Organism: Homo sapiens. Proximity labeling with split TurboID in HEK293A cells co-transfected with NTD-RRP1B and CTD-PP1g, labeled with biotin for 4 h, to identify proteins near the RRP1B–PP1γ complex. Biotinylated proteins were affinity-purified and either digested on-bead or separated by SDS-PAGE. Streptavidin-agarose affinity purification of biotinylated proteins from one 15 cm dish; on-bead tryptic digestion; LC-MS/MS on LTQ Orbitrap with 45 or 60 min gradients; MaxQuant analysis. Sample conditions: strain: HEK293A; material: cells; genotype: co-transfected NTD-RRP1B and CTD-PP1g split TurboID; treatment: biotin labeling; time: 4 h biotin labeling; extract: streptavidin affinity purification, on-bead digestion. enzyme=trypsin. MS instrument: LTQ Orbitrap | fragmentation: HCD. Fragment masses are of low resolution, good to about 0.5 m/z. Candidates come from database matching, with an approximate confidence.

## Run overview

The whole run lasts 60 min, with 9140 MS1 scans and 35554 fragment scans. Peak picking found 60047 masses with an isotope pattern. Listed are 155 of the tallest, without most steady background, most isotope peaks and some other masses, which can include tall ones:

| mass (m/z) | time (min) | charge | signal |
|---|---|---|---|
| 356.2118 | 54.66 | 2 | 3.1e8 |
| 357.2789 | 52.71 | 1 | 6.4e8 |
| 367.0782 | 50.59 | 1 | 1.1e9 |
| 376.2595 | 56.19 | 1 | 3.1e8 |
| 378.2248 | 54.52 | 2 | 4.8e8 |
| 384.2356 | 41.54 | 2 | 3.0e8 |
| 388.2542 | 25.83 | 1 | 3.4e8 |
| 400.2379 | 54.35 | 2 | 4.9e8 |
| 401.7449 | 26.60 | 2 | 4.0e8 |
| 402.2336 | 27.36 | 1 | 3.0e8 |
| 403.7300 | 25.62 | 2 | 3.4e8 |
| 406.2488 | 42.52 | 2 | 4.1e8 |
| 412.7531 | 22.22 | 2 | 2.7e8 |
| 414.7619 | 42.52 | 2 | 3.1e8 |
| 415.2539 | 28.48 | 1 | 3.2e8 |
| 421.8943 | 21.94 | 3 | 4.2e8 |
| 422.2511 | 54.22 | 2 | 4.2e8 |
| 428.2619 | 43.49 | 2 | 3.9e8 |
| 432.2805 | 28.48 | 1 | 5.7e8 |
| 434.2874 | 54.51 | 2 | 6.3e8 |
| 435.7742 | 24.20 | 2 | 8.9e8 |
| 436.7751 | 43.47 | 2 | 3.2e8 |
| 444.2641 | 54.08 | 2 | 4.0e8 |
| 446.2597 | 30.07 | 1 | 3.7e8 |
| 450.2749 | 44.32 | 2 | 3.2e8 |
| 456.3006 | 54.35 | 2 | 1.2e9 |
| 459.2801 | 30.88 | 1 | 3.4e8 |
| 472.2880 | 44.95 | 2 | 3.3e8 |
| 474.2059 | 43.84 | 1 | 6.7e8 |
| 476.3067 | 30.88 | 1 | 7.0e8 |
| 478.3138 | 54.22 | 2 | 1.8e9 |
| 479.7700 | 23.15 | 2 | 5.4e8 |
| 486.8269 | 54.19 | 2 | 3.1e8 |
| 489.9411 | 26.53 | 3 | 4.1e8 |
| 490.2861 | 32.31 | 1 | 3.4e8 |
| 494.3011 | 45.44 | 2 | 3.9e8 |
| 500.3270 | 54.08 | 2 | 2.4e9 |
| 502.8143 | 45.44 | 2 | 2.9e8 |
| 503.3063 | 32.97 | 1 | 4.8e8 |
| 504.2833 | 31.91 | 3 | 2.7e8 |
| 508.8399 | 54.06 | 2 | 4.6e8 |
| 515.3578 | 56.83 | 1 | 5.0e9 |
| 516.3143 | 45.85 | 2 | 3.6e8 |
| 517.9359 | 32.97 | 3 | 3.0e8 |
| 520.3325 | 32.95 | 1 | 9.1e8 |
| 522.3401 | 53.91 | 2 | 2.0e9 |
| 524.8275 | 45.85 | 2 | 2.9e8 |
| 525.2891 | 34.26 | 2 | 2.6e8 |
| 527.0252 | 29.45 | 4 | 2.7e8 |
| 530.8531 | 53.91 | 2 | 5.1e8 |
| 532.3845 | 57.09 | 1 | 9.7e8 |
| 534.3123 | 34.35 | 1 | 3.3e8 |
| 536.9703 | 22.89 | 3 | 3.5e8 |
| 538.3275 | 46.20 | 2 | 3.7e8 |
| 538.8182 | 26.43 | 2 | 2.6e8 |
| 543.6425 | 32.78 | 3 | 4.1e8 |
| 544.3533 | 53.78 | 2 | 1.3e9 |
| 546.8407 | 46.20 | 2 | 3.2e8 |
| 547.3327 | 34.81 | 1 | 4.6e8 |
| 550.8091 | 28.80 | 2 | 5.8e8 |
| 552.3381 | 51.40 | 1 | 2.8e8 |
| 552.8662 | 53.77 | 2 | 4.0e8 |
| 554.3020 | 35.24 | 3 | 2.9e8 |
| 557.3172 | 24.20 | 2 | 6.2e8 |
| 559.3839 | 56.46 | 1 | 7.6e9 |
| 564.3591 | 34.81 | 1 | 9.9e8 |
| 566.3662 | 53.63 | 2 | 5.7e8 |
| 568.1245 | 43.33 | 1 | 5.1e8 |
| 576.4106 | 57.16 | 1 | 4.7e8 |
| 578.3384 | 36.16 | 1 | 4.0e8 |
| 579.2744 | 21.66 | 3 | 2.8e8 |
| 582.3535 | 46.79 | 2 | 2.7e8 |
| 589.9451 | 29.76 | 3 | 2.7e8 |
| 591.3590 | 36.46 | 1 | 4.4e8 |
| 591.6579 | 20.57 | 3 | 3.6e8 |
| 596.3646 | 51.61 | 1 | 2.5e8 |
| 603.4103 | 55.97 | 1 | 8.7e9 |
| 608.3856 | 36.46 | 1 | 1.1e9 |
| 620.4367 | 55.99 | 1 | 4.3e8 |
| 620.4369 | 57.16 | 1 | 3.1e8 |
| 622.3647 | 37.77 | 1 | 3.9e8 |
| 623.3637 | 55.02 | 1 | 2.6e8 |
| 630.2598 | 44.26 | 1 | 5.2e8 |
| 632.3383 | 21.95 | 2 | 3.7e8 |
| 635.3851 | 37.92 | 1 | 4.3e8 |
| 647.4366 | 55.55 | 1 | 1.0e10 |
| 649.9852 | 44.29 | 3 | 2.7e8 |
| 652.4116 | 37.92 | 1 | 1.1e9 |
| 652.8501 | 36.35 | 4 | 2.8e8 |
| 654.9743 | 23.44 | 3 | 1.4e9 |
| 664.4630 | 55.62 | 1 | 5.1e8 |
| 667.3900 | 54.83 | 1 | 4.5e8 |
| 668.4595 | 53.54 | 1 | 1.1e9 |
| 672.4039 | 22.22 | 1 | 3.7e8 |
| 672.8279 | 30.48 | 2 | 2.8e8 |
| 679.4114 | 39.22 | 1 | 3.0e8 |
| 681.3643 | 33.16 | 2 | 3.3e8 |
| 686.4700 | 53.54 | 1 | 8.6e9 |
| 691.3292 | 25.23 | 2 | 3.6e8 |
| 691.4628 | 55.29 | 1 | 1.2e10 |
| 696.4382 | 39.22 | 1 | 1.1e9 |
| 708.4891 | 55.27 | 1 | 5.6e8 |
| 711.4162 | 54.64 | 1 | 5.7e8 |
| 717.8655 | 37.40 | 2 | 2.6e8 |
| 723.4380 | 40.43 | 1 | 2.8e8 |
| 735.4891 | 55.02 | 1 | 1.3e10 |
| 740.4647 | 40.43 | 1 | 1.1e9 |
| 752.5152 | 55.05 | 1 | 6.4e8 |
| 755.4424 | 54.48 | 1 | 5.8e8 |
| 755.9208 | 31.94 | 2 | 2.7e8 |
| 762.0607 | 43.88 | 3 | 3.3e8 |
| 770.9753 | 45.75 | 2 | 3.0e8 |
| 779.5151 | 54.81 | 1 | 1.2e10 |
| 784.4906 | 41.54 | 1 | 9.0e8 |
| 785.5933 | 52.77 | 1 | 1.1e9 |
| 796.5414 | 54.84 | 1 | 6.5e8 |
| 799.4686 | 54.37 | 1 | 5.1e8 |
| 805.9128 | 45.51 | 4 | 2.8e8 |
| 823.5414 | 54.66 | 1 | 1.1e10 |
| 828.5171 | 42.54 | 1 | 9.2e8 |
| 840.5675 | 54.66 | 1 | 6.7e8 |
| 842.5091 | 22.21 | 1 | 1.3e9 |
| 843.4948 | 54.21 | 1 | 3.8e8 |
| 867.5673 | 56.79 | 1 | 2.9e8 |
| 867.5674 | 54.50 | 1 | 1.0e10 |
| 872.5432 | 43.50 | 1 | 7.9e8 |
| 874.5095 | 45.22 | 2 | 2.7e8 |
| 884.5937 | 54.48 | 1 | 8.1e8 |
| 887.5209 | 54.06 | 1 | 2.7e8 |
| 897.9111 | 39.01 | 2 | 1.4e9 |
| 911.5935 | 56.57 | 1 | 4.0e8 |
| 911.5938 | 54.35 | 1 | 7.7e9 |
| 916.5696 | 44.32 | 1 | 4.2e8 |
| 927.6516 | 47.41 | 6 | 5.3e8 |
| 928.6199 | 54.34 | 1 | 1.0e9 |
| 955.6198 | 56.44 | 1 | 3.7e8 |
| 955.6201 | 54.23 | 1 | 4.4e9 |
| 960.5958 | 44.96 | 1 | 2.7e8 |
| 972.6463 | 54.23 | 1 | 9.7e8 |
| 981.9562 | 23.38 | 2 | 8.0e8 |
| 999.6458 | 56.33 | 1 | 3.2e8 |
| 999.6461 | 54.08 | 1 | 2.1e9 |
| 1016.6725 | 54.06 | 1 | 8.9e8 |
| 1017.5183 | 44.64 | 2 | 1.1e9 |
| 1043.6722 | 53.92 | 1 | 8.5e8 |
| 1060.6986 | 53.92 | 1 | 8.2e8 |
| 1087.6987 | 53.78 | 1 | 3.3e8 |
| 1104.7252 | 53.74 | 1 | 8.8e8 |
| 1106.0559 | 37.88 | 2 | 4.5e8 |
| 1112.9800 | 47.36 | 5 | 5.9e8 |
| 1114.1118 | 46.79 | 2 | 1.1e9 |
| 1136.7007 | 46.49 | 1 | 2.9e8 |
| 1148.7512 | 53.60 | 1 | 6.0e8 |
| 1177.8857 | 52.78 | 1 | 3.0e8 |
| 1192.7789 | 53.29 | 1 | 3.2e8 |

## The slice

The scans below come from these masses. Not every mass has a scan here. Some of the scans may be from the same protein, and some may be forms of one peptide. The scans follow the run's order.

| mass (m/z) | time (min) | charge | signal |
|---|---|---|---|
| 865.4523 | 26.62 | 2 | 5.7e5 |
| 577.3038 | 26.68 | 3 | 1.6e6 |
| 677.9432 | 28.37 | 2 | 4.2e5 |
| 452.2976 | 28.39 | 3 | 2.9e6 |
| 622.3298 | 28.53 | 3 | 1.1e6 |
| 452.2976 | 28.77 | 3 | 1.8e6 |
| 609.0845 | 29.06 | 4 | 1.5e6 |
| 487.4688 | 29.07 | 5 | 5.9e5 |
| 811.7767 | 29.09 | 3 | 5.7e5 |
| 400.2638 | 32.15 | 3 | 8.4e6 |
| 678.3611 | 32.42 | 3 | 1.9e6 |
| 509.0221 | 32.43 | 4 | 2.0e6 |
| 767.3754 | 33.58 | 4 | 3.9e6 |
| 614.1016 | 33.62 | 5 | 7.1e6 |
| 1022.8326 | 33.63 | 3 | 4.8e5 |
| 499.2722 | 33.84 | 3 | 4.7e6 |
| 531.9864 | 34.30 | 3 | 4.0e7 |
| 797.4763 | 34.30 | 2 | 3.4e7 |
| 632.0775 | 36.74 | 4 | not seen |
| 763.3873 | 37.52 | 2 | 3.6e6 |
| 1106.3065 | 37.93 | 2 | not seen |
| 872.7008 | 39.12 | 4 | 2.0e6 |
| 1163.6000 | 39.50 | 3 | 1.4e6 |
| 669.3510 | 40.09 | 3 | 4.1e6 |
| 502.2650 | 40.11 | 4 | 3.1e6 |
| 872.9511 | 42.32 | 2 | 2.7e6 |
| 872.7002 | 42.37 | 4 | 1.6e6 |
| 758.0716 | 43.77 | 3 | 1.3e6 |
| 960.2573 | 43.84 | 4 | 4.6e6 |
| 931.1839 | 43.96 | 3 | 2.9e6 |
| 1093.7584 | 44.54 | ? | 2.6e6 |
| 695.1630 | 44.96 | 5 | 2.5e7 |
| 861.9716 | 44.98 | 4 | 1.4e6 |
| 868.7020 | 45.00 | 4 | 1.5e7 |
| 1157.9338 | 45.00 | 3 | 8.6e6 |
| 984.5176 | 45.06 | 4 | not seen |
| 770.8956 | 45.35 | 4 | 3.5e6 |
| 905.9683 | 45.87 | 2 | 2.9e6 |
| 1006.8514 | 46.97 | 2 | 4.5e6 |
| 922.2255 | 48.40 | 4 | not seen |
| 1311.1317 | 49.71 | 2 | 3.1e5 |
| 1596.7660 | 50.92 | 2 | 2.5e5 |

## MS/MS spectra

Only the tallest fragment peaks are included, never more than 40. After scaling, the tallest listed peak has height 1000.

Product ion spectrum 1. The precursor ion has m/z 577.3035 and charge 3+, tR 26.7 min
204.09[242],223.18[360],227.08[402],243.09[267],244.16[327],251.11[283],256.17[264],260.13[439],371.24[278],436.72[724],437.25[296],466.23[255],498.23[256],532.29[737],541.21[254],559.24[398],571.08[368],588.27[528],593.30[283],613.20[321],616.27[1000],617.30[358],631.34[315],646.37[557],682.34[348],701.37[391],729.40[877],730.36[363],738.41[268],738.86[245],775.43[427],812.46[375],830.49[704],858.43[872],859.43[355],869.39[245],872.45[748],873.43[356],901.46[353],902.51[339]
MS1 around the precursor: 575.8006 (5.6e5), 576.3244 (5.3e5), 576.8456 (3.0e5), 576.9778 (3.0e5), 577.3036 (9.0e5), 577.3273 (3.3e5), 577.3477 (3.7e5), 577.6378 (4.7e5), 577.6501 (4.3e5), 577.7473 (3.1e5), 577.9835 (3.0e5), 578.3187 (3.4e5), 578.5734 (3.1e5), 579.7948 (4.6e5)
Match: ESRGSVLEPEGTVEIK (99%)
Peaks accounted for: [(243.09, "y2-NH3"), (260.13, "y2"), (371.24, "y3-H2O"), (436.72, "y8^2"), (616.27, "b6"), (617.30, "b6+i"), (646.37, "y6"), (729.40, "b7"), (730.36, "b7+i"), (775.43, "y7"), (858.43, "b8"), (859.43, "b8+i"), (872.45, "y8"), (873.43, "y8+i")]

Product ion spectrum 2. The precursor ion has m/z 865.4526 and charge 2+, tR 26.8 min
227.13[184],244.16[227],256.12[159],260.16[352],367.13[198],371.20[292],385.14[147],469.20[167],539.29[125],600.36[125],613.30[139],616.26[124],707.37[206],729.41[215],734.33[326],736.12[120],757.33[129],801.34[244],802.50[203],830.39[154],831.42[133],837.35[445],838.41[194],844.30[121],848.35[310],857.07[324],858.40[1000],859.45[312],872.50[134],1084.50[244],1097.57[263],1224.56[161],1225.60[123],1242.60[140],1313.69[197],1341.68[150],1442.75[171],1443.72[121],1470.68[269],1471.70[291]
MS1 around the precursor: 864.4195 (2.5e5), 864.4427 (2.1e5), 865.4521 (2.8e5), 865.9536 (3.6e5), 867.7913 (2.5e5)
Same neutral mass as scan 1, in a different charge state and at about the same time. The peaks in common include that scan's b6, b7, b8, y2 and y8.
Match: ESRGSVLEPEGTVEIK (99%)
Peaks accounted for: [(260.16, "y2"), (371.20, "y3-H2O"), (616.26, "b6"), (729.41, "b7"), (736.12, "b14^2"), (757.33, "y14^2 or y7-H2O"), (830.39, "a8"), (858.40, "b8"), (859.45, "b8+i"), (872.50, "y8"), (1084.50, "b10"), (1097.57, "y10-NH3"), (1224.56, "b12-H2O"), (1225.60, "b12-H2O+i"), (1242.60, "b12"), (1313.69, "a13"), (1341.68, "b13"), (1470.68, "b14"), (1471.70, "b14+i")]

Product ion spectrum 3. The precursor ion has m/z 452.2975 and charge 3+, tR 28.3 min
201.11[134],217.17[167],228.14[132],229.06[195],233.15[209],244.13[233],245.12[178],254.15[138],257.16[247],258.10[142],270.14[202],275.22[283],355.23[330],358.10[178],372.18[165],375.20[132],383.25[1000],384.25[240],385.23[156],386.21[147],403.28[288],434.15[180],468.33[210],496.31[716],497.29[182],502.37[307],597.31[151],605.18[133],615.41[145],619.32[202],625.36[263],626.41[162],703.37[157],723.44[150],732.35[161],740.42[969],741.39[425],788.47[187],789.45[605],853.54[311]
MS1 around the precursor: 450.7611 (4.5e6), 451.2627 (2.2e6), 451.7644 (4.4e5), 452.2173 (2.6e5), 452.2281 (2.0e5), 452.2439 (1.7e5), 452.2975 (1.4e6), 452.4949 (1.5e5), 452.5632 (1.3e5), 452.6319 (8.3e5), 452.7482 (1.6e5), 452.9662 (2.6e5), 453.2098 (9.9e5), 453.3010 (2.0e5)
Match: RLLLEDLVKKK (99%)
Peaks accounted for: [(257.16, "y2-H2O"), (270.14, "b2"), (275.22, "y2"), (355.23, "a3"), (383.25, "b3"), (384.25, "b3+i"), (403.28, "y3"), (496.31, "b4"), (497.29, "b4+i"), (502.37, "y4"), (605.18, "b10^2"), (615.41, "y5"), (625.36, "b5"), (740.42, "b6"), (741.39, "b6+i"), (853.54, "b7")]

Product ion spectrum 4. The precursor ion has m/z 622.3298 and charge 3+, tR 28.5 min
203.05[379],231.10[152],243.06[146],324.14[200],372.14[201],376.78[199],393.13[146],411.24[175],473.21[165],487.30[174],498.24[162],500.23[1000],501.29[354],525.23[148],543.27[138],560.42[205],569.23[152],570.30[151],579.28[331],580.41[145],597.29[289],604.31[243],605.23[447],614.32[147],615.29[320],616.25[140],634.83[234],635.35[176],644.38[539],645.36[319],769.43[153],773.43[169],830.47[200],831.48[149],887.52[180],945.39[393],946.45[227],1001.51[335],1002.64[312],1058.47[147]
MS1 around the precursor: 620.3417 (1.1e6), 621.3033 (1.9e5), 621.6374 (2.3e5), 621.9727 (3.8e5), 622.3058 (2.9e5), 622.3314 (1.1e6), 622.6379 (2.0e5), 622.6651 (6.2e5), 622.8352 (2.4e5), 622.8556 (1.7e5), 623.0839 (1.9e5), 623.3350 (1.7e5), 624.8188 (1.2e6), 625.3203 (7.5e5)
Match: SVHSSVPLLN[Deamidated]SKDPIDR (90%)
Peaks accounted for: [(324.14, "b3"), (372.14, "y6^2"), (393.13, "b4-H2O"), (411.24, "b4"), (473.21, "y8^2"), (498.24, "b5"), (500.23, "y4"), (501.29, "y4+i"), (560.42, "y15^3"), (569.23, "a6"), (579.28, "b6-H2O"), (580.41, "b6-H2O+i"), (597.29, "b6"), (615.29, "y5"), (616.25, "y5+i"), (634.83, "y11^2"), (830.47, "y7"), (945.39, "y8"), (946.45, "y8+i"), (1058.47, "y9")]

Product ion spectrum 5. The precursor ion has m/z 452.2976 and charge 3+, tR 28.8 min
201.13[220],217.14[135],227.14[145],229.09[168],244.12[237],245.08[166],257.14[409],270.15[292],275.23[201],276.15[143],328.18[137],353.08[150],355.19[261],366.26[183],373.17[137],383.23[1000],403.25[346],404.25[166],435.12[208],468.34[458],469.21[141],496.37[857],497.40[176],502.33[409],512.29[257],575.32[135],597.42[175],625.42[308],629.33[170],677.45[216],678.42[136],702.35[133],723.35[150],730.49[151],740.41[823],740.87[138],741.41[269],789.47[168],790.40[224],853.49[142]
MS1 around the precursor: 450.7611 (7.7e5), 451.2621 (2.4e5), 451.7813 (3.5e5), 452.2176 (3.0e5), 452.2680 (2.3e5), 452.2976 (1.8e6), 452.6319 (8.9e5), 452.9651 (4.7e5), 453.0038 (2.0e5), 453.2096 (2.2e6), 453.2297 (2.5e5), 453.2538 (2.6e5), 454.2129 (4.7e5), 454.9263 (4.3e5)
Same precursor as scan 3. The peaks in common include scan 3's b3, b4, b5, b6, b7, y2, y3 and y4.
Match: RLLLEDLVKKK (99%)
Peaks accounted for: [(257.14, "y2-H2O"), (270.15, "b2"), (275.23, "y2"), (383.23, "b3"), (403.25, "y3"), (496.37, "b4"), (497.40, "b4+i"), (502.33, "y4"), (625.42, "b5"), (730.49, "y6"), (740.41, "b6"), (853.49, "b7")]

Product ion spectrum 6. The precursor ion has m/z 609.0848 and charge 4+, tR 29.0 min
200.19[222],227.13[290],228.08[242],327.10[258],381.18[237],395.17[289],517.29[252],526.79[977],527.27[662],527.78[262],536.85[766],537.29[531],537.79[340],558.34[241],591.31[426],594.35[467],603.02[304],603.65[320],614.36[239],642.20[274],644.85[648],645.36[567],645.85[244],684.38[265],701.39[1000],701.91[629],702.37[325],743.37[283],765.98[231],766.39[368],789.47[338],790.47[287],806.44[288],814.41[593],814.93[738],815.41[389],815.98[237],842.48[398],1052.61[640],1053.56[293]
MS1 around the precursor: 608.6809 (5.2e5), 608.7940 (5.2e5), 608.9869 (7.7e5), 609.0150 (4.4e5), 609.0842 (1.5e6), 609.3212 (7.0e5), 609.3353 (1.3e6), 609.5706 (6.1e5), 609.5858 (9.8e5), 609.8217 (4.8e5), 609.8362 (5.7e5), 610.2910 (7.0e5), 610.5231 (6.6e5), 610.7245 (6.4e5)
Match: KKIHNANPELTDGQIQAMLRR (90%)
Peaks accounted for: [(536.85, "y9^2"), (558.34, "y4-NH3"), (594.35, "y10^2"), (644.85, "y11^2"), (701.39, "y12^2"), (766.39, "y13^2"), (806.44, "b7"), (814.93, "y14^2")]

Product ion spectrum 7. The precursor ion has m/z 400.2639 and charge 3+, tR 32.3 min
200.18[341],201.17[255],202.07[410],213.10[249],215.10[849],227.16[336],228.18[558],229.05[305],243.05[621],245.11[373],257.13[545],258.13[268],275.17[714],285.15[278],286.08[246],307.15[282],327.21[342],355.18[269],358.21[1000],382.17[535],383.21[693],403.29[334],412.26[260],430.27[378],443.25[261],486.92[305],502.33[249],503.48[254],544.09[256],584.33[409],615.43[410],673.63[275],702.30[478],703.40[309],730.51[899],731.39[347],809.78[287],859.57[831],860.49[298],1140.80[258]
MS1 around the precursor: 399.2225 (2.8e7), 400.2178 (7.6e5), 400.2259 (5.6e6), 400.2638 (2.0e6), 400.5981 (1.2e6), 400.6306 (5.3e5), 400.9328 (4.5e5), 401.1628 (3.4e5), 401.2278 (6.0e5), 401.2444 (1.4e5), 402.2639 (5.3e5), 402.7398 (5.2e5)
Relative to scan 3, the neutral mass is about 156.10 Da lighter. Recurring here: that scan's y2, y3, y4 and y5. Moved by the same mass: that scan's b3 to 227.16 (b2 here), b6 to 584.33 (b5 here).
Match: LLLEDLVKKK (99%)
Peaks accounted for: [(227.16, "b2"), (257.13, "y2-H2O"), (275.17, "y2"), (403.29, "y3"), (430.27, "y7^2"), (486.92, "y8^2"), (502.33, "y4"), (584.33, "b5"), (615.43, "y5"), (730.51, "y6"), (731.39, "y6+i"), (859.57, "y7"), (860.49, "y7+i")]

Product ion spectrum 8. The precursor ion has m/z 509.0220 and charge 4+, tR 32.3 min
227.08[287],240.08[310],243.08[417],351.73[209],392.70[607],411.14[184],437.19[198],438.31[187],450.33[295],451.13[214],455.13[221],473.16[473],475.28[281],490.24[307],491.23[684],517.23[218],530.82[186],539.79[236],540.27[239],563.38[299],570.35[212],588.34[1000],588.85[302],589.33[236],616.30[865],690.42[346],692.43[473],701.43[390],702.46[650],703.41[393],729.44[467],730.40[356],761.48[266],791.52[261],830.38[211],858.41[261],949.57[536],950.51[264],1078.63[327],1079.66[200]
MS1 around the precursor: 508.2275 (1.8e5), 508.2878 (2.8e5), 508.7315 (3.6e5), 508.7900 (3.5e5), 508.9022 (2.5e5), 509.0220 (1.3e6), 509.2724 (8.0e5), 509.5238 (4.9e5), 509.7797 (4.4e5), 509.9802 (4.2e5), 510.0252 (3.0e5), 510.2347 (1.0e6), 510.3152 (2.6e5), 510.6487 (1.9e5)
Against scan 2, the neutral mass is about 303.17 Da heavier. The peaks in common include scan 2's b6, b7 and b8. Moved by the same mass: that scan's y2 to 563.38 (y4 here).
Match: ESRGSVLEPEGTVEIKFR (99%)
Peaks accounted for: [(392.70, "y10^3"), (450.33, "y3"), (475.28, "y8^2"), (517.23, "b5"), (530.82, "y9-H2O^2"), (540.27, "y9^2"), (563.38, "y4"), (588.34, "y10^2"), (616.30, "b6"), (692.43, "y5"), (729.44, "b7"), (791.52, "y6"), (858.41, "b8"), (949.57, "y8"), (950.51, "y8+i"), (1078.63, "y9"), (1079.66, "y9+i")]

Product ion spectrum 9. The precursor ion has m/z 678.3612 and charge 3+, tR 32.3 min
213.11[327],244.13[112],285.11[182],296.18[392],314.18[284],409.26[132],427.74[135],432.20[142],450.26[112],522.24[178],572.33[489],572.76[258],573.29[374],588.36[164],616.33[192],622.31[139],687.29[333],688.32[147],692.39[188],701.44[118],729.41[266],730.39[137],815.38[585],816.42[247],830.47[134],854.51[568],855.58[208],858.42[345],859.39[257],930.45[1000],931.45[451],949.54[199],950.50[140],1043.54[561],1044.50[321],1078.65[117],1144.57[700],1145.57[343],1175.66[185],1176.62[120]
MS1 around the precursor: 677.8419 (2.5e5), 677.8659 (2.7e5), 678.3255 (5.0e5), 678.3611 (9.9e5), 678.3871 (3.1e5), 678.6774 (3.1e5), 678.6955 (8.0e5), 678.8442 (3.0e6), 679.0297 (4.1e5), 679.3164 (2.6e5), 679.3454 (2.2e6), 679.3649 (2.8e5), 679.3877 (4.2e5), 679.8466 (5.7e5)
The same neutral mass as scan 8, at another charge and at about the same time. Shared peaks include scan 8's b6, b7, b8, y3, y5, y8 and y9.
Match: ESRGSVLEPEGTVEIKFR (99%)
Peaks accounted for: [(432.20, "y3-H2O"), (450.26, "y3"), (588.36, "y10^2 or a6"), (616.33, "b6"), (692.39, "y5"), (701.44, "a7"), (729.41, "b7"), (730.39, "b7+i"), (830.47, "a8"), (858.42, "b8"), (930.45, "b17^2"), (949.54, "y8"), (950.50, "y8+i"), (1078.65, "y9"), (1175.66, "y10"), (1176.62, "y10+i")]

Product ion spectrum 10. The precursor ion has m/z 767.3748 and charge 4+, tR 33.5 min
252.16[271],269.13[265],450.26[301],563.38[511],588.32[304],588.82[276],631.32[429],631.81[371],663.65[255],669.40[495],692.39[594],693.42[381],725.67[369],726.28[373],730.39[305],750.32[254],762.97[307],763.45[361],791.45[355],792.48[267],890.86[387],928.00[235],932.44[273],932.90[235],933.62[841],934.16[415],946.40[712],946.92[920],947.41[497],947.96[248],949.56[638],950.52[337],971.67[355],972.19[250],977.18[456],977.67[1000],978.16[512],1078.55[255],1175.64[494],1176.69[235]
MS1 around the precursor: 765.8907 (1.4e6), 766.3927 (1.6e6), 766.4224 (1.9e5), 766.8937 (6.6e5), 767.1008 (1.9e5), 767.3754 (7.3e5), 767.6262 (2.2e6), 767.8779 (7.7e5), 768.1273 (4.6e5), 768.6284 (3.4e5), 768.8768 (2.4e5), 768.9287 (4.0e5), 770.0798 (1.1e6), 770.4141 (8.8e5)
Compared with scan 9, the neutral mass is about 1033.41 Da heavier. Shared peaks include scan 9's y3, y5, y8, y9 and y10.
Match: HMEMYADRESRGSVLEPEGTVEIKFR (99%)
Peaks accounted for: [(269.13, "b2"), (450.26, "y3"), (563.38, "y4"), (588.32, "y10^2 or b15^3"), (631.32, "b16^3"), (663.65, "b17^3"), (692.39, "y5"), (725.67, "b19^3"), (730.39, "y19^3"), (750.32, "y13-NH3^2 or y13-H2O^2"), (762.97, "parent-H2O^4"), (791.45, "y6"), (932.44, "y8-NH3"), (933.62, "y24^3"), (946.92, "b16^2"), (949.56, "y8"), (950.52, "y8+i"), (977.18, "y25^3"), (1078.55, "y9"), (1175.64, "y10"), (1176.69, "y10+i")]

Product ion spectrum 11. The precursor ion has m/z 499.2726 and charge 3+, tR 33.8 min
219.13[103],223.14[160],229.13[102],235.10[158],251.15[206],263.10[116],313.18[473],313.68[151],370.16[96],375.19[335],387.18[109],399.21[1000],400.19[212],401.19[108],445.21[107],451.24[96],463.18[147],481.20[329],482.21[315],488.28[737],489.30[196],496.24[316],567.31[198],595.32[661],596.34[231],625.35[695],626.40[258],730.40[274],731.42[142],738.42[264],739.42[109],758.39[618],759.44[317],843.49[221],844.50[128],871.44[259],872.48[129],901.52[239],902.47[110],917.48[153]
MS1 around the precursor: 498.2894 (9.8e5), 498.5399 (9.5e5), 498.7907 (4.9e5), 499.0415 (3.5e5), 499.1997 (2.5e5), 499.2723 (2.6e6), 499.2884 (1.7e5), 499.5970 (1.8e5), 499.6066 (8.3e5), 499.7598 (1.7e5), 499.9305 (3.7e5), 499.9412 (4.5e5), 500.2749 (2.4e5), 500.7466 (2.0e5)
Match: [Formyl]-RVDPVYIHLAER (70%)
Peaks accounted for: [(313.18, "y5^2"), (375.19, "y3"), (399.21, "b3"), (400.19, "b3+i"), (451.24, "y7^2"), (488.28, "y4"), (489.30, "y4+i"), (496.24, "b4"), (567.31, "a5"), (595.32, "b5"), (596.34, "b5+i"), (625.35, "y5"), (626.40, "y5+i"), (738.42, "y6"), (739.42, "y6+i"), (758.39, "b6"), (759.44, "b6+i"), (871.44, "b7"), (872.48, "b7+i"), (901.52, "y7"), (902.47, "y7+i")]

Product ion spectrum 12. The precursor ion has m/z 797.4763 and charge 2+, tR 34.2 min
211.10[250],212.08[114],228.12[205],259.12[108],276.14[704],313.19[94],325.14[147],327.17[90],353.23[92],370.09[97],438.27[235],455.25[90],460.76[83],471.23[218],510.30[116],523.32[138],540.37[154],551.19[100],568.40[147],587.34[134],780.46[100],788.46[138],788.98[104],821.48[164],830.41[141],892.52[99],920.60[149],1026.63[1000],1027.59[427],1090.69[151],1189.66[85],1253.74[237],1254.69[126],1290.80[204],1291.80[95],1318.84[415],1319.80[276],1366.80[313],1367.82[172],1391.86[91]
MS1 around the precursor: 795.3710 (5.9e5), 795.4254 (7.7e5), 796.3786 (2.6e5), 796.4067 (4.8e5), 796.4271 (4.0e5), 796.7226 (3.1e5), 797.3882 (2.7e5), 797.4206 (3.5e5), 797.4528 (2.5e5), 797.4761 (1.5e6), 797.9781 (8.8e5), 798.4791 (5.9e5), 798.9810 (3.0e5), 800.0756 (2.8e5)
Match: ARLGGIPVGVVAVETR (99%)
Peaks accounted for: [(211.10, "b2-NH3"), (228.12, "b2"), (259.12, "y2-NH3"), (276.14, "y2"), (313.19, "a3"), (438.27, "b5-NH3"), (455.25, "b5"), (460.76, "b10^2"), (510.30, "b11^2"), (540.37, "a6"), (568.40, "b6"), (788.46, "parent-H2O^2"), (821.48, "b9"), (830.41, "y8"), (920.60, "b10"), (1026.63, "y10"), (1027.59, "y10+i"), (1090.69, "b12"), (1189.66, "b13"), (1253.74, "y13"), (1254.69, "y13+i"), (1290.80, "a14"), (1318.84, "b14"), (1319.80, "b14+i"), (1366.80, "y14"), (1367.82, "y14+i"), (1391.86, "a15")]

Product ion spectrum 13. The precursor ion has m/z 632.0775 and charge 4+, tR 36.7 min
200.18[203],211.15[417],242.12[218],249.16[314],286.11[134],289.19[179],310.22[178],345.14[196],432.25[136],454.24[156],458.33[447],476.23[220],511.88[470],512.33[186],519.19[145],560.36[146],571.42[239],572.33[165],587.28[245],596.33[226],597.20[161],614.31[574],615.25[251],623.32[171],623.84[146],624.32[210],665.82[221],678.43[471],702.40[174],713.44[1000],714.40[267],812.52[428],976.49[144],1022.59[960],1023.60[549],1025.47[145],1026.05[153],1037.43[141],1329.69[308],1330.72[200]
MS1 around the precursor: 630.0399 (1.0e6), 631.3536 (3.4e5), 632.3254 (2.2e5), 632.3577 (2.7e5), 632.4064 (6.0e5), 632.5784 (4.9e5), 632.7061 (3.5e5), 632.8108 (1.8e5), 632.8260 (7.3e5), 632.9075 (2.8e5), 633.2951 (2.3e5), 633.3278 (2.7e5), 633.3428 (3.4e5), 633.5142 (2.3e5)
Match: AKYIYDSAFHPDTGEKMILIGR (90%)
Peaks accounted for: [(200.18, "b2"), (286.11, "y5^2"), (345.14, "y3 or b3-H2O"), (432.25, "b11^3"), (458.33, "y4"), (476.23, "b4"), (571.42, "y5"), (665.82, "y12^2"), (702.40, "y6"), (812.52, "y7-H2O"), (1025.47, "y18^2 or b18-H2O^2"), (1329.69, "y12"), (1330.72, "y12+i")]

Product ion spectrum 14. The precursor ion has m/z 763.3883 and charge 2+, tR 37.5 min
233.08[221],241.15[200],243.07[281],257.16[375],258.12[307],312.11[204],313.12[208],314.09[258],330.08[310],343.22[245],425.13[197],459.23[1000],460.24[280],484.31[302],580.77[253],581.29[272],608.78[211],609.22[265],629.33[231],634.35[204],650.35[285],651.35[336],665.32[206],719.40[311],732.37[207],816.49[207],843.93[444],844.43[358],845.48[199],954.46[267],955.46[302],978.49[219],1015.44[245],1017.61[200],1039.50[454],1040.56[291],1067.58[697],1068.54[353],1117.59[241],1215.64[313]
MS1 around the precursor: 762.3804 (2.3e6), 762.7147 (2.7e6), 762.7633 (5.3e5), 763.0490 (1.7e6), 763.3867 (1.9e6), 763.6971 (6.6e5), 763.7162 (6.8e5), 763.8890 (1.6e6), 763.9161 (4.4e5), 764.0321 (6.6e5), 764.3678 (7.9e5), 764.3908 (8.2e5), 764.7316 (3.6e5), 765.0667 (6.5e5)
Match: not identified

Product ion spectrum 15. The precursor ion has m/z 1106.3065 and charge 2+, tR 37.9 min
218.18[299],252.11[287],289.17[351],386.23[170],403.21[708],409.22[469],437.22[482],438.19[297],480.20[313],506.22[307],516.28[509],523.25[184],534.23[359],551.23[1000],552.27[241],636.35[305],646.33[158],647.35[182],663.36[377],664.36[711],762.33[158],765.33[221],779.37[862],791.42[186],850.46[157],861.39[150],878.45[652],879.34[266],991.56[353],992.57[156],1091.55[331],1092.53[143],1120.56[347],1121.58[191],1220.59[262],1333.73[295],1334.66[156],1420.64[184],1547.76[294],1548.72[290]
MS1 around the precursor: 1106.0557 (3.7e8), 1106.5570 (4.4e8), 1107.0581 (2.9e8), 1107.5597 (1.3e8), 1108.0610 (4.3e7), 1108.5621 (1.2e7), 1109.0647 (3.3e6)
Match: no peptide assigned

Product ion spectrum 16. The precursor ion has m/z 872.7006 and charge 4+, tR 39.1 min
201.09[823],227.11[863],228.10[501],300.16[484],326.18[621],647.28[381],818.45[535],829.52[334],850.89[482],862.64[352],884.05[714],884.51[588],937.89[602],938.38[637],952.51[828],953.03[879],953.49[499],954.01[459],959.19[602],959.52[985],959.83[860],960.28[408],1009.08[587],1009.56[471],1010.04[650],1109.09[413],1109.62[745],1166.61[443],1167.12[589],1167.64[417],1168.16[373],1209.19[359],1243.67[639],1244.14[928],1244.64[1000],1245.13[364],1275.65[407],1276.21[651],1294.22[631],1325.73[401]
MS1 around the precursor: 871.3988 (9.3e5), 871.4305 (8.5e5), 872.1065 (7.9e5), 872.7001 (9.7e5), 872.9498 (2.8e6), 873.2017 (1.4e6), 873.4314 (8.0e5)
Match: SLVQANPEVAM[Oxidation]DSIIHMTQHISPTQRAEVIR (90%)
Peaks accounted for: [(201.09, "b2"), (300.16, "b3"), (850.89, "y22^3"), (884.05, "y15^2 or y23^3"), (938.38, "b9"), (952.51, "y16^2"), (959.19, "y25^3"), (1009.08, "y17^2"), (1109.09, "y19^2"), (1166.61, "y20^2 or b21^2"), (1275.65, "y22^2")]

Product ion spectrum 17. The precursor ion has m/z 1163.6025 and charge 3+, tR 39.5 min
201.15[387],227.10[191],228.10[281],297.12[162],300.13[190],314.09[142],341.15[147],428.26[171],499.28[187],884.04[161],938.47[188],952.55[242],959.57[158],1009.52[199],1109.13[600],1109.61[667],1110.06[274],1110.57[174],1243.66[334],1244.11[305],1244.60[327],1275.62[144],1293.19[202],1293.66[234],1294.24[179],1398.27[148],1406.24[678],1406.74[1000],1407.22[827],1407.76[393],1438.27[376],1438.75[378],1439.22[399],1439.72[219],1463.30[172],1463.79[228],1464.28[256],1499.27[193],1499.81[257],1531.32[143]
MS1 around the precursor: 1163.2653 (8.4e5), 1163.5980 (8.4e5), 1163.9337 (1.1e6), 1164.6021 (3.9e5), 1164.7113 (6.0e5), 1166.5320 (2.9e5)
Match: SLVQANPEVAM[Oxidation]DSIIHMTQHISPTQRAEVIR isolated at M+1 (90%)
Peaks accounted for: [(201.15, "b2"), (300.13, "b3"), (428.26, "b4"), (499.28, "b5"), (884.04, "y15^2 or y23^3"), (938.47, "b9"), (952.55, "y16^2"), (959.57, "y25^3"), (1009.52, "b10"), (1109.13, "y19^2"), (1275.62, "y22^2"), (1406.74, "y12"), (1438.27, "y25^2")]

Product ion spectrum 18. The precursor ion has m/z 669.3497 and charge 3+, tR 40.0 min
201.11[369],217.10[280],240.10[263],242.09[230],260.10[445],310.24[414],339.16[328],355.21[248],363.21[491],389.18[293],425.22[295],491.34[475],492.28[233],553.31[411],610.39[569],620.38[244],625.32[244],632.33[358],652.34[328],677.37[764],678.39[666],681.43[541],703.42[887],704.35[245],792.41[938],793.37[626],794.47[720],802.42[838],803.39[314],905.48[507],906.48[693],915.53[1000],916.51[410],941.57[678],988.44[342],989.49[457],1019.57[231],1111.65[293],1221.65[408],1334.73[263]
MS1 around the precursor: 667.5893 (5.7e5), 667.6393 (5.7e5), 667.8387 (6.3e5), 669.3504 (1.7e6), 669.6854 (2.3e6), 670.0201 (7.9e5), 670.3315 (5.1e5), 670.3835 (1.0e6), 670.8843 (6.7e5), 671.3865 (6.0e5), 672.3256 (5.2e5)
Match: MQEKGVISDILDWKTSR (99%)
Peaks accounted for: [(242.09, "b2-H2O"), (260.10, "b2"), (339.16, "y5^2"), (363.21, "y3"), (389.18, "b3"), (491.34, "y4"), (677.37, "y5"), (792.41, "y6"), (905.48, "y7"), (988.44, "b9")]

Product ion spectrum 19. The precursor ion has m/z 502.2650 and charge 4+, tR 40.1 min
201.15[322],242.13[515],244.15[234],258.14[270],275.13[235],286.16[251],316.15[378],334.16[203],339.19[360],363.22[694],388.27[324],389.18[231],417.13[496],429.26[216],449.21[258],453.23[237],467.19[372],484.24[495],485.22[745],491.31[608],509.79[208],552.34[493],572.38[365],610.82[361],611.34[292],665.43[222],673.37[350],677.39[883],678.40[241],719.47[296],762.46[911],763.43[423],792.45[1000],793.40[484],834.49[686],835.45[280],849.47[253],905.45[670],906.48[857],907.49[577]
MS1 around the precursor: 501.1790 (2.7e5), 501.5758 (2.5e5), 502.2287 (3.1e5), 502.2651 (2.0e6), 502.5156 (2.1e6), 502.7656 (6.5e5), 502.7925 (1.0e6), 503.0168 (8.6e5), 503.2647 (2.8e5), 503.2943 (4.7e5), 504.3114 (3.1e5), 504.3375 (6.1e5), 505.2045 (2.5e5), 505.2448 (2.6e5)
The same neutral mass as scan 18, in a different charge state and at about the same time. The peaks in common include that scan's y3, y4, y5, y5^2, y6 and y7.
Match: MQEKGVISDILDWKTSR (99%)
Peaks accounted for: [(242.13, "b2-H2O"), (244.15, "y2-H2O"), (339.19, "y5^2"), (363.22, "y3"), (453.23, "y7^2"), (491.31, "y4"), (509.79, "y8^2"), (610.82, "y10^2"), (665.43, "b12^2"), (673.37, "b6"), (677.39, "y5"), (678.40, "y5+i"), (792.45, "y6"), (793.40, "y6+i"), (905.45, "y7")]

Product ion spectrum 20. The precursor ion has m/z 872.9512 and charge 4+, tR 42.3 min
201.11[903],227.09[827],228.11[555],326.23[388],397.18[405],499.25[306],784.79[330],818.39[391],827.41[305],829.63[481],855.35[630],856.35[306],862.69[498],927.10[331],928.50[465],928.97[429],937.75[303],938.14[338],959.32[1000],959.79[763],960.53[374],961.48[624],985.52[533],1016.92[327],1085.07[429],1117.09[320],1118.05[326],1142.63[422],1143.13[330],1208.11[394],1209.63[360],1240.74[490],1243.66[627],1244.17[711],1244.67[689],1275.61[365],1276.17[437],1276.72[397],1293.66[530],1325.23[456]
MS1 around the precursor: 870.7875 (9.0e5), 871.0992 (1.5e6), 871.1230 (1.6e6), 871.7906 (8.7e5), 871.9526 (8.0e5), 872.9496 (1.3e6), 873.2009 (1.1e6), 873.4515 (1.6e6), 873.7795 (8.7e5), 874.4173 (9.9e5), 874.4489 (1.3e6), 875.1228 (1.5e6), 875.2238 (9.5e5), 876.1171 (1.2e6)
Match: SLVQANPEVAMDSIIHM[Oxidation]TQHISPTQRAEVIR isolated at M+1 (90%)
Peaks accounted for: [(201.11, "b2"), (499.25, "b5"), (784.79, "b15^2"), (827.41, "y21^3"), (927.10, "b17^2 or y24^3"), (959.32, "y25^3"), (1016.92, "y17^2"), (1117.09, "y19^2"), (1275.61, "y22^2"), (1325.23, "y23^2")]

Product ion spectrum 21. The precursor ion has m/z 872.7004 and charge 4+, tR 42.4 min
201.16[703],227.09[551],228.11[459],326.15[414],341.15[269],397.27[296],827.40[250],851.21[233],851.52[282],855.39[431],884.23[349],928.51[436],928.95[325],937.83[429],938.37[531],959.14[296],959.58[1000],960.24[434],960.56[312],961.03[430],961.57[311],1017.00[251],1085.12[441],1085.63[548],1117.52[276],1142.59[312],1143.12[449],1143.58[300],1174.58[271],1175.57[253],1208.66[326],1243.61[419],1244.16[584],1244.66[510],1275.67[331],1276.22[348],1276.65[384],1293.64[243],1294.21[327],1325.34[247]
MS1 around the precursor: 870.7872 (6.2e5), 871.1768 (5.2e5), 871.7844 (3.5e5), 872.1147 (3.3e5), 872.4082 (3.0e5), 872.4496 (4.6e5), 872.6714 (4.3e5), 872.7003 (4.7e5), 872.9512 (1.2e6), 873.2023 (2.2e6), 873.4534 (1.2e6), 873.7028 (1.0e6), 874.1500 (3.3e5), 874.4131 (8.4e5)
The same precursor as scan 16, but 3 min later. A modification may sit on another residue here, which would move the fragments between the two sites. The peaks in common include that scan's b2, b9, y22^2, y22^3 and y25^3.
Match: SLVQANPEVAMDSIIHM[Oxidation]TQHISPTQRAEVIR (85%)
Peaks accounted for: [(201.16, "b2"), (827.40, "y21^3"), (851.21, "y22^3"), (938.37, "b9"), (959.58, "y25^3"), (1017.00, "y17^2"), (1117.52, "y19^2"), (1174.58, "y20^2"), (1275.67, "y22^2"), (1325.34, "y23^2")]

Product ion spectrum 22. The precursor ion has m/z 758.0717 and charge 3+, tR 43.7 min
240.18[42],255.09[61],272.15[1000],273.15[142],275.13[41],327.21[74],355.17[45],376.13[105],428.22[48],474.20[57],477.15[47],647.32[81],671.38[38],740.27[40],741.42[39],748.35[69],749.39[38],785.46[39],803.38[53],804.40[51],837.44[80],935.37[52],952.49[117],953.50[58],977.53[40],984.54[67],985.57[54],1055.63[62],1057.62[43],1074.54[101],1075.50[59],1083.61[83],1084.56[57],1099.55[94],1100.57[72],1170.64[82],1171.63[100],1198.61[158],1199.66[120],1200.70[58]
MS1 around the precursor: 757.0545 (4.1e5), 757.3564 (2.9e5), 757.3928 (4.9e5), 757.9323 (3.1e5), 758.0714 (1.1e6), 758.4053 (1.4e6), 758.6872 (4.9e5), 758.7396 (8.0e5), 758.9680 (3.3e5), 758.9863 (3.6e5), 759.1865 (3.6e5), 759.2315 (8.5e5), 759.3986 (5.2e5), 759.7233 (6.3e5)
Match: DPIDRIIEFVPTKTPYDPR (90%)
Peaks accounted for: [(255.09, "y2-NH3"), (272.15, "y2"), (647.32, "y5"), (748.35, "y6"), (749.39, "y6+i"), (952.49, "b8"), (953.50, "b8+i"), (977.53, "y8"), (1074.54, "y9"), (1075.50, "y9+i"), (1099.55, "b9"), (1100.57, "b9+i"), (1170.64, "a10"), (1198.61, "b10"), (1199.66, "b10+i")]

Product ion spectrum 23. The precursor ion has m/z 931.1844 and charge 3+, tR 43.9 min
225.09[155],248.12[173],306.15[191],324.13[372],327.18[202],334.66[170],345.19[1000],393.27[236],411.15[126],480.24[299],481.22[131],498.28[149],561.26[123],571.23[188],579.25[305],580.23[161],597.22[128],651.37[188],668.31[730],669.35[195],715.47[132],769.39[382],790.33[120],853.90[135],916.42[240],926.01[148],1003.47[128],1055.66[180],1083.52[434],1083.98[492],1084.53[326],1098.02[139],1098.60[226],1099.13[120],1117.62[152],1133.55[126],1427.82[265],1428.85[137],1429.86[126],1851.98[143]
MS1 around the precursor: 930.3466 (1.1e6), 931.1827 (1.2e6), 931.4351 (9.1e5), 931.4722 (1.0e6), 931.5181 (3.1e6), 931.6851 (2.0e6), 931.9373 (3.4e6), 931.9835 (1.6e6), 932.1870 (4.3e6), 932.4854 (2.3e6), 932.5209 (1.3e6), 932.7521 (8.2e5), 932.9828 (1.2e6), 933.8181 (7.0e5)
Relative to scan 4, the neutral mass is about 926.56 Da heavier. Shared peaks include that scan's b3, b4, b5 and b6. Shifted by that mass, divided by the ion's charge: that scan's y11^2 to 1098.60 (y19^2 here).
Match: SVHSSVPLLNSKDPIDRIIEFVPTK (90%)
Peaks accounted for: [(248.12, "y2"), (306.15, "b3-H2O"), (324.13, "b3"), (327.18, "y3-H2O"), (345.19, "y3"), (393.27, "b4-H2O"), (411.15, "b4"), (480.24, "b5-H2O"), (481.22, "b5-H2O+i"), (498.28, "b5"), (561.26, "b11^2"), (579.25, "b6-H2O"), (597.22, "b6"), (1098.60, "y19^2"), (1427.82, "y12"), (1428.85, "y12+i")]

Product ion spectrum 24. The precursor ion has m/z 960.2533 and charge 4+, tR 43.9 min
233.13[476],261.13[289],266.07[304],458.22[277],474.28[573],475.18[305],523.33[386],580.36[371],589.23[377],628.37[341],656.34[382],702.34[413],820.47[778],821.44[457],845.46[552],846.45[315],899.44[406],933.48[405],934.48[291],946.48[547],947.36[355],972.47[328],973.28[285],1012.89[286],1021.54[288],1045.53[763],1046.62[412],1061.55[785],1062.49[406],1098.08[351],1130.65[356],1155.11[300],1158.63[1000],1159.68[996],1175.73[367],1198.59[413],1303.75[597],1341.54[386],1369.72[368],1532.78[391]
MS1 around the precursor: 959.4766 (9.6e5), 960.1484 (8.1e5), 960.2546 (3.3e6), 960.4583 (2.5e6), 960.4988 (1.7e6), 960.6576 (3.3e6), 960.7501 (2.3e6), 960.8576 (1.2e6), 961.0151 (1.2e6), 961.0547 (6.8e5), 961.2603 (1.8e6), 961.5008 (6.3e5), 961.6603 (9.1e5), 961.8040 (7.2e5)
Match: LKEREEFLIPIYHQVAVQFADLHDTPGRMQEK (90%)
Peaks accounted for: [(458.22, "b7-H2O^2 or b7-NH3^2"), (523.33, "b8^2"), (628.37, "b10^2 or a5"), (656.34, "b5"), (845.46, "y7"), (846.45, "y7+i"), (946.48, "y8"), (947.36, "y8+i"), (972.47, "y17^2"), (1021.54, "y18^2"), (1045.53, "b8"), (1046.62, "b8+i"), (1061.55, "y9"), (1062.49, "y9+i"), (1098.08, "b18^2"), (1158.63, "b9"), (1198.59, "y10")]

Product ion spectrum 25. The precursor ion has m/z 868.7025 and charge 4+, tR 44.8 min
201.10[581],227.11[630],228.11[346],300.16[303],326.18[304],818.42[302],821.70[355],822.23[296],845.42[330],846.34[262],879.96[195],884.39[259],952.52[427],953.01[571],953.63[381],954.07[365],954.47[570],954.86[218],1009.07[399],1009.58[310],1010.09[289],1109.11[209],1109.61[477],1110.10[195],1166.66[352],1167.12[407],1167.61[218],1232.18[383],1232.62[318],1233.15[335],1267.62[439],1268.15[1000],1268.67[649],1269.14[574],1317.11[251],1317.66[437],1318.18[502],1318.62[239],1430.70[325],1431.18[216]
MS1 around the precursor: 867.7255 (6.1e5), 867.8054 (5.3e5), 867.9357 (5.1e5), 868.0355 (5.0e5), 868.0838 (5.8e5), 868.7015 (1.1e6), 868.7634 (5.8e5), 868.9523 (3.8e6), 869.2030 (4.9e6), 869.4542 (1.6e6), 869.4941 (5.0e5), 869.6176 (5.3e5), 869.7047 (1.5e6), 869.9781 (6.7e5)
Relative to scan 21, this peptide measures about 15.99 Da lighter. Shared peaks include that scan's b2. Shifted by that mass, divided by the ion's charge: scan 21's y17^2 to 1009.07, y19^2 to 1109.11, y20^2 to 1166.66, y22^2 to 1268.15, y22^3 to 845.42.
Match: SLVQANPEVAMDSIIHMTQHISPTQRAEVIR (90%)
Peaks accounted for: [(201.10, "b2"), (300.16, "b3"), (818.42, "y14^2"), (822.23, "y21^3 or b8-NH3"), (845.42, "y22^3"), (884.39, "y15^2"), (952.52, "y16^2"), (1009.07, "y17^2"), (1109.11, "y19^2"), (1166.66, "y20^2"), (1232.18, "y21^2"), (1268.15, "y22^2"), (1317.66, "y23^2"), (1430.70, "y25^2")]

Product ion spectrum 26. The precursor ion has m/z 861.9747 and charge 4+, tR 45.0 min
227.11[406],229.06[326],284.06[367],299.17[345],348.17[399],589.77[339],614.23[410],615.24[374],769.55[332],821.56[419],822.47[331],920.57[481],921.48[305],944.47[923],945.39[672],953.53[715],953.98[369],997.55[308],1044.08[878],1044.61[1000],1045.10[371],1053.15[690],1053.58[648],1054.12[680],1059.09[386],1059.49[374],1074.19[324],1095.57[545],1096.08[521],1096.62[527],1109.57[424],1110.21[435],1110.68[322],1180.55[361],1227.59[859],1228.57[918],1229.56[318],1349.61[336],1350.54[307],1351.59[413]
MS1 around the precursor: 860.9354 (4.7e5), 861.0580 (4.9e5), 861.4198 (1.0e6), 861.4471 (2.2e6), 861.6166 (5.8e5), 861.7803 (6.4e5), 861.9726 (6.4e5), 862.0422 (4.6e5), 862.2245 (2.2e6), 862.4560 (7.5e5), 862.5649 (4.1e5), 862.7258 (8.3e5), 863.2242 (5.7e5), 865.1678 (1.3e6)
Match: ARLGGIPVGVVAVETRTVELSIPADPANLDSEAK (60%)
Peaks accounted for: [(821.56, "b9"), (920.57, "b10"), (921.48, "b10+i"), (944.47, "y9"), (945.39, "y9+i"), (953.53, "b19^2"), (997.55, "y29^3"), (1053.15, "b21^2"), (1059.49, "y10"), (1109.57, "b22^2"), (1227.59, "y12")]

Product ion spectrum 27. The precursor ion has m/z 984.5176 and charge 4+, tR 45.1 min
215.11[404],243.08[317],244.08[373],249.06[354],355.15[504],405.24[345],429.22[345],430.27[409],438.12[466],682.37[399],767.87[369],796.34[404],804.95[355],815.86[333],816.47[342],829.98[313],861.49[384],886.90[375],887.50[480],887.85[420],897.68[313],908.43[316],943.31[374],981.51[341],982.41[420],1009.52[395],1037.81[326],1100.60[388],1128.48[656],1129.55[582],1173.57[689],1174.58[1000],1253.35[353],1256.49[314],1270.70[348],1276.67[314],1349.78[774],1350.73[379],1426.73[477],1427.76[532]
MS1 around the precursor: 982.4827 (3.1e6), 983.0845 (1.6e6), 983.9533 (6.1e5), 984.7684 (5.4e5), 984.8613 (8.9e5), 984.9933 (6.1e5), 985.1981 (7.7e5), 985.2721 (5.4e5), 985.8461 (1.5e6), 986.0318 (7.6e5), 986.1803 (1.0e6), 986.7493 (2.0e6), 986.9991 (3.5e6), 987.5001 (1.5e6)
Match: ELENKLKEREEFLIPIYHQVAVQFADLHDTPGR (90%)
Peaks accounted for: [(215.11, "a2"), (243.08, "b2"), (430.27, "y4"), (682.37, "y6"), (829.98, "b13^2"), (981.51, "y9"), (1009.52, "b25^3"), (1128.48, "y10"), (1129.55, "y10+i"), (1256.49, "y11"), (1426.73, "y13"), (1427.76, "y13+i")]

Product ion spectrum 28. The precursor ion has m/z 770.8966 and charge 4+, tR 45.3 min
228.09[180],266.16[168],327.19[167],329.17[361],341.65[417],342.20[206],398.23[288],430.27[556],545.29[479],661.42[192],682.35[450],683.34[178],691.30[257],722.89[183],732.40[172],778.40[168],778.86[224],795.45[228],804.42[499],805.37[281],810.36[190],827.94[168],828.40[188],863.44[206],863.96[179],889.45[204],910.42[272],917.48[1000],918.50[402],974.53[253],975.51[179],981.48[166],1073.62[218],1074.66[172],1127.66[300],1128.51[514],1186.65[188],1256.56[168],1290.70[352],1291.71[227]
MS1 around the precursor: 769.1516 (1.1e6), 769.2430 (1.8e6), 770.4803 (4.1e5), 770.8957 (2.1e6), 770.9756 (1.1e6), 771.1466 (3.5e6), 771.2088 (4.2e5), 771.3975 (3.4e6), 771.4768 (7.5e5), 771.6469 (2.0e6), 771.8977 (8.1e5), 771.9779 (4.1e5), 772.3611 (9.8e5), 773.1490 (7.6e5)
Against scan 27, the neutral mass is about 854.48 Da lighter. Shared peaks include that scan's y4, y6, y9, y10 and y11.
Match: EREEFLIPIYHQVAVQFADLHDTPGR (99%)
Peaks accounted for: [(329.17, "y3"), (341.65, "y6^2"), (398.23, "b3-NH3 or y7^2"), (430.27, "y4"), (545.29, "y5"), (682.35, "y6"), (683.34, "y6+i"), (691.30, "b5"), (778.40, "y7-NH3 or b12^2"), (795.45, "y7"), (804.42, "b6"), (805.37, "b6+i"), (828.40, "b13^2"), (863.44, "b14^2"), (889.45, "a7 or y23^3"), (910.42, "y8"), (917.48, "b7"), (918.50, "b7+i"), (981.48, "y9"), (1073.62, "y19-H2O^2"), (1127.66, "b9"), (1128.51, "y10"), (1186.65, "y21-H2O^2"), (1256.56, "y11"), (1290.70, "b10"), (1291.71, "b10+i")]

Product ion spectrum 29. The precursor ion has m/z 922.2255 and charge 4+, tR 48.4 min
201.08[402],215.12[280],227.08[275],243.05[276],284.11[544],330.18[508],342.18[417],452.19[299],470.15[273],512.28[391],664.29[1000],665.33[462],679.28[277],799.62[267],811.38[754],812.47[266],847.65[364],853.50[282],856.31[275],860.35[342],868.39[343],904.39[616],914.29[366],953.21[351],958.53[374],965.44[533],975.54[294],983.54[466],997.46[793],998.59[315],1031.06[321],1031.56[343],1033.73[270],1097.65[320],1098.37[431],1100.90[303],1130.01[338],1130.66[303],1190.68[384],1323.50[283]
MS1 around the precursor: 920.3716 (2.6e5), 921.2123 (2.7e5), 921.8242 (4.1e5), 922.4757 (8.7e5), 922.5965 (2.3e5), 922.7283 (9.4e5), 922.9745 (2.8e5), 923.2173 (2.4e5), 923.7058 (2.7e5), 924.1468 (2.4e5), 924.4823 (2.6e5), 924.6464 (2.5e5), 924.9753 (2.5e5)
Match: TVELSIPADPANLDSEAKIIQQAGQVWFPDSAFK (60%)
Peaks accounted for: [(201.08, "b2"), (227.08, "y4^2"), (284.11, "y5^2"), (330.18, "b3"), (452.19, "y4"), (512.28, "b5-H2O or b10^2"), (664.29, "y6"), (665.33, "y6+i"), (811.38, "y7 or b8"), (853.50, "b17-H2O^2"), (997.46, "y8"), (998.59, "y8+i"), (1323.50, "y24-H2O^2 or y24-NH3^2")]

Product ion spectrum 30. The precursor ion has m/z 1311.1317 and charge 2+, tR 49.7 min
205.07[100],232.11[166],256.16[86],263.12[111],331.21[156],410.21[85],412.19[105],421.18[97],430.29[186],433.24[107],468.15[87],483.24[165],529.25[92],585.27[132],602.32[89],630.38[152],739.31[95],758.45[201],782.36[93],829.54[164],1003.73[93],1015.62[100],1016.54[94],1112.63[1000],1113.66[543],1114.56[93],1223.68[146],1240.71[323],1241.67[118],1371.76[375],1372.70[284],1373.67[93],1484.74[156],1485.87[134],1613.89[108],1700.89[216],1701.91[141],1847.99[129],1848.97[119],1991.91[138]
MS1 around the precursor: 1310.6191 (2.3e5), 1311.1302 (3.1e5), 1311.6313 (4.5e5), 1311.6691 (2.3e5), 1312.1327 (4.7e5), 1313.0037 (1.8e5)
Match: GFFDYGSFSEIMQPWAQTVVVGR (99%)
Peaks accounted for: [(205.07, "b2"), (232.11, "y2"), (331.21, "y3"), (412.19, "y4-H2O"), (430.29, "y4"), (529.25, "y5"), (602.32, "a5"), (630.38, "y6"), (758.45, "y7"), (829.54, "y8"), (1015.62, "y9"), (1112.63, "y10"), (1113.66, "y10+i"), (1223.68, "y11-NH3"), (1240.71, "y11"), (1241.67, "y11+i"), (1371.76, "y12"), (1372.70, "y12+i"), (1484.74, "y13"), (1485.87, "y13+i"), (1613.89, "y14"), (1700.89, "y15"), (1701.91, "y15+i"), (1847.99, "y16"), (1848.97, "y16+i"), (1991.91, "b17")]

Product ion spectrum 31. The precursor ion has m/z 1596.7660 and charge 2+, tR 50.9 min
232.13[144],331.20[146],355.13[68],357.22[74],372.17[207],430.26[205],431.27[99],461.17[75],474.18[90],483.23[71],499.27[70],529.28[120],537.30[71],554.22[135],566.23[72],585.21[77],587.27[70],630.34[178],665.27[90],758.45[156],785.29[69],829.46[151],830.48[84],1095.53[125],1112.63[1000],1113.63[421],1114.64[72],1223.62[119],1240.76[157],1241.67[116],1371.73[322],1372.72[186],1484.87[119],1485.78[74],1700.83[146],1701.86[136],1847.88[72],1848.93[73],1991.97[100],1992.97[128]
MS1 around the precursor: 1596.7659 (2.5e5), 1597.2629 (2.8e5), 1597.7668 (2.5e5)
Compared with scan 30, this peptide measures about 571.27 Da heavier. The peaks in common include that scan's y7, y8, y10, y11, y12, y13, y15 and y16.
Match: GQWLSGFFDYGSFSEIMQPWAQTVVVGR (99%)
Peaks accounted for: [(232.13, "y2"), (331.20, "y3"), (355.13, "b3-NH3"), (372.17, "b3"), (430.26, "y4"), (529.28, "y5"), (554.22, "b5-H2O"), (630.34, "y6"), (758.45, "y7"), (829.46, "y8"), (830.48, "y8+i"), (1095.53, "y10-NH3"), (1112.63, "y10"), (1113.63, "y10+i"), (1223.62, "y11-NH3"), (1240.76, "y11"), (1241.67, "y11+i"), (1371.73, "y12"), (1372.72, "y12+i"), (1484.87, "y13"), (1485.78, "y13+i"), (1700.83, "y15"), (1701.86, "y15+i"), (1847.88, "y16"), (1848.93, "y16+i"), (1991.97, "y18"), (1992.97, "y18+i")]

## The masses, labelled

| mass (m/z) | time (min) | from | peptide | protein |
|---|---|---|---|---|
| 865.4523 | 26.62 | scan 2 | ESRGSVLEPEGTVEIK | ACACA |
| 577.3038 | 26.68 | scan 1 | ESRGSVLEPEGTVEIK | ACACA |
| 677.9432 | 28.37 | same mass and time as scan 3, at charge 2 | RLLLEDLVKKK | ACACA |
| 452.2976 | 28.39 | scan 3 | RLLLEDLVKKK | ACACA |
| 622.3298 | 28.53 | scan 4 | SVHSSVPLLN[Deamidated]SKDPIDR | ACACA |
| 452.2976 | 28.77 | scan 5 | RLLLEDLVKKK | ACACA |
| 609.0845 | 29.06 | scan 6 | KKIHNANPELTDGQIQAMLRR | ACACA |
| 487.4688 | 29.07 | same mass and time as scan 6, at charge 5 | KKIHNANPELTDGQIQAMLRR | ACACA |
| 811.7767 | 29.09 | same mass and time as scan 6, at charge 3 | KKIHNANPELTDGQIQAMLRR | ACACA |
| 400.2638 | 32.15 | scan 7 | LLLEDLVKKK | ACACA |
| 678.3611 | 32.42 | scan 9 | ESRGSVLEPEGTVEIKFR | ACACA |
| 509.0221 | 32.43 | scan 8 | ESRGSVLEPEGTVEIKFR | ACACA |
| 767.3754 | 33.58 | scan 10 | HMEMYADRESRGSVLEPEGTVEIKFR | ACACA |
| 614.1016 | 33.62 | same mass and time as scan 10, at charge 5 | HMEMYADRESRGSVLEPEGTVEIKFR | ACACA |
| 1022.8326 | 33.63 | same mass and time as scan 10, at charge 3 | HMEMYADRESRGSVLEPEGTVEIKFR | ACACA |
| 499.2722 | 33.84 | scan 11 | [Formyl]-RVDPVYIHLAER (uncertain) | ACACA, if the peptide is right |
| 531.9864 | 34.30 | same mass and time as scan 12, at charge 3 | ARLGGIPVGVVAVETR | ACACA |
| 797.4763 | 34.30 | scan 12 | ARLGGIPVGVVAVETR | ACACA |
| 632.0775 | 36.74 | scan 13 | AKYIYDSAFHPDTGEKMILIGR | SFXN1 |
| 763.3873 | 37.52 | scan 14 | unlabelled | - |
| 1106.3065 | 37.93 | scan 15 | unlabelled | - |
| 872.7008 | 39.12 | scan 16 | SLVQANPEVAM[Oxidation]DSIIHMTQHISPTQRAEVIR | ACACA |
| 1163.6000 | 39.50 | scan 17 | SLVQANPEVAM[Oxidation]DSIIHMTQHISPTQRAEVIR isolated at M+1 | ACACA |
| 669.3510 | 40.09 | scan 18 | MQEKGVISDILDWKTSR | ACACA |
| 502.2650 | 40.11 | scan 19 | MQEKGVISDILDWKTSR | ACACA |
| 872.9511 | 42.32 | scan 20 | SLVQANPEVAMDSIIHM[Oxidation]TQHISPTQRAEVIR isolated at M+1 | ACACA |
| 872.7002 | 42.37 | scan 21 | SLVQANPEVAMDSIIHM[Oxidation]TQHISPTQRAEVIR | ACACA |
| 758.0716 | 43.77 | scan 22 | DPIDRIIEFVPTKTPYDPR | ACACA |
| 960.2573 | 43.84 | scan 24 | LKEREEFLIPIYHQVAVQFADLHDTPGRMQEK | ACACA |
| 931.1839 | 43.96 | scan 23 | SVHSSVPLLNSKDPIDRIIEFVPTK | ACACA |
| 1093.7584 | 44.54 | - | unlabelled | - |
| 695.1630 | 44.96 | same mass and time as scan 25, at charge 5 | SLVQANPEVAMDSIIHMTQHISPTQRAEVIR | ACACA |
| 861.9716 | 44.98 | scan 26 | ARLGGIPVGVVAVETRTVELSIPADPANLDSEAK (uncertain) | ACACA, if the peptide is right |
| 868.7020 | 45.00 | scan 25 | SLVQANPEVAMDSIIHMTQHISPTQRAEVIR | ACACA |
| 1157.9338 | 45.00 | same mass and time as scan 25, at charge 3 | SLVQANPEVAMDSIIHMTQHISPTQRAEVIR | ACACA |
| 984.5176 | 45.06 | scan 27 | ELENKLKEREEFLIPIYHQVAVQFADLHDTPGR | ACACA |
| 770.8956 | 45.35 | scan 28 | EREEFLIPIYHQVAVQFADLHDTPGR | ACACA |
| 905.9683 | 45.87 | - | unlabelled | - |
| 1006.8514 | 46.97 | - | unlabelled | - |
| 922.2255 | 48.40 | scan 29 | TVELSIPADPANLDSEAKIIQQAGQVWFPDSAFK (uncertain) | ACACA, if the peptide is right |
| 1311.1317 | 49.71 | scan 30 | GFFDYGSFSEIMQPWAQTVVVGR | ACACA |
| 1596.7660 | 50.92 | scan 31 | GQWLSGFFDYGSFSEIMQPWAQTVVVGR | ACACA |

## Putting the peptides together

- Scans 1, 2, 3, 4, 5, 6, 7, 8, 9, 10, 12, 16, 17, 18, 19, 20, 21, 22, 23, 24, 25, 27, 28, 30 and 31: 17 peptides of Acetyl-CoA carboxylase 1 (ACACA, Q13085). These scans cover residues 1905-1935, 1948-1991, 2104-2129, 2163-2212, 2221-2250 and 2306-2336 of its 2346 residues. Scans 11, 26 and 29 may belong here too.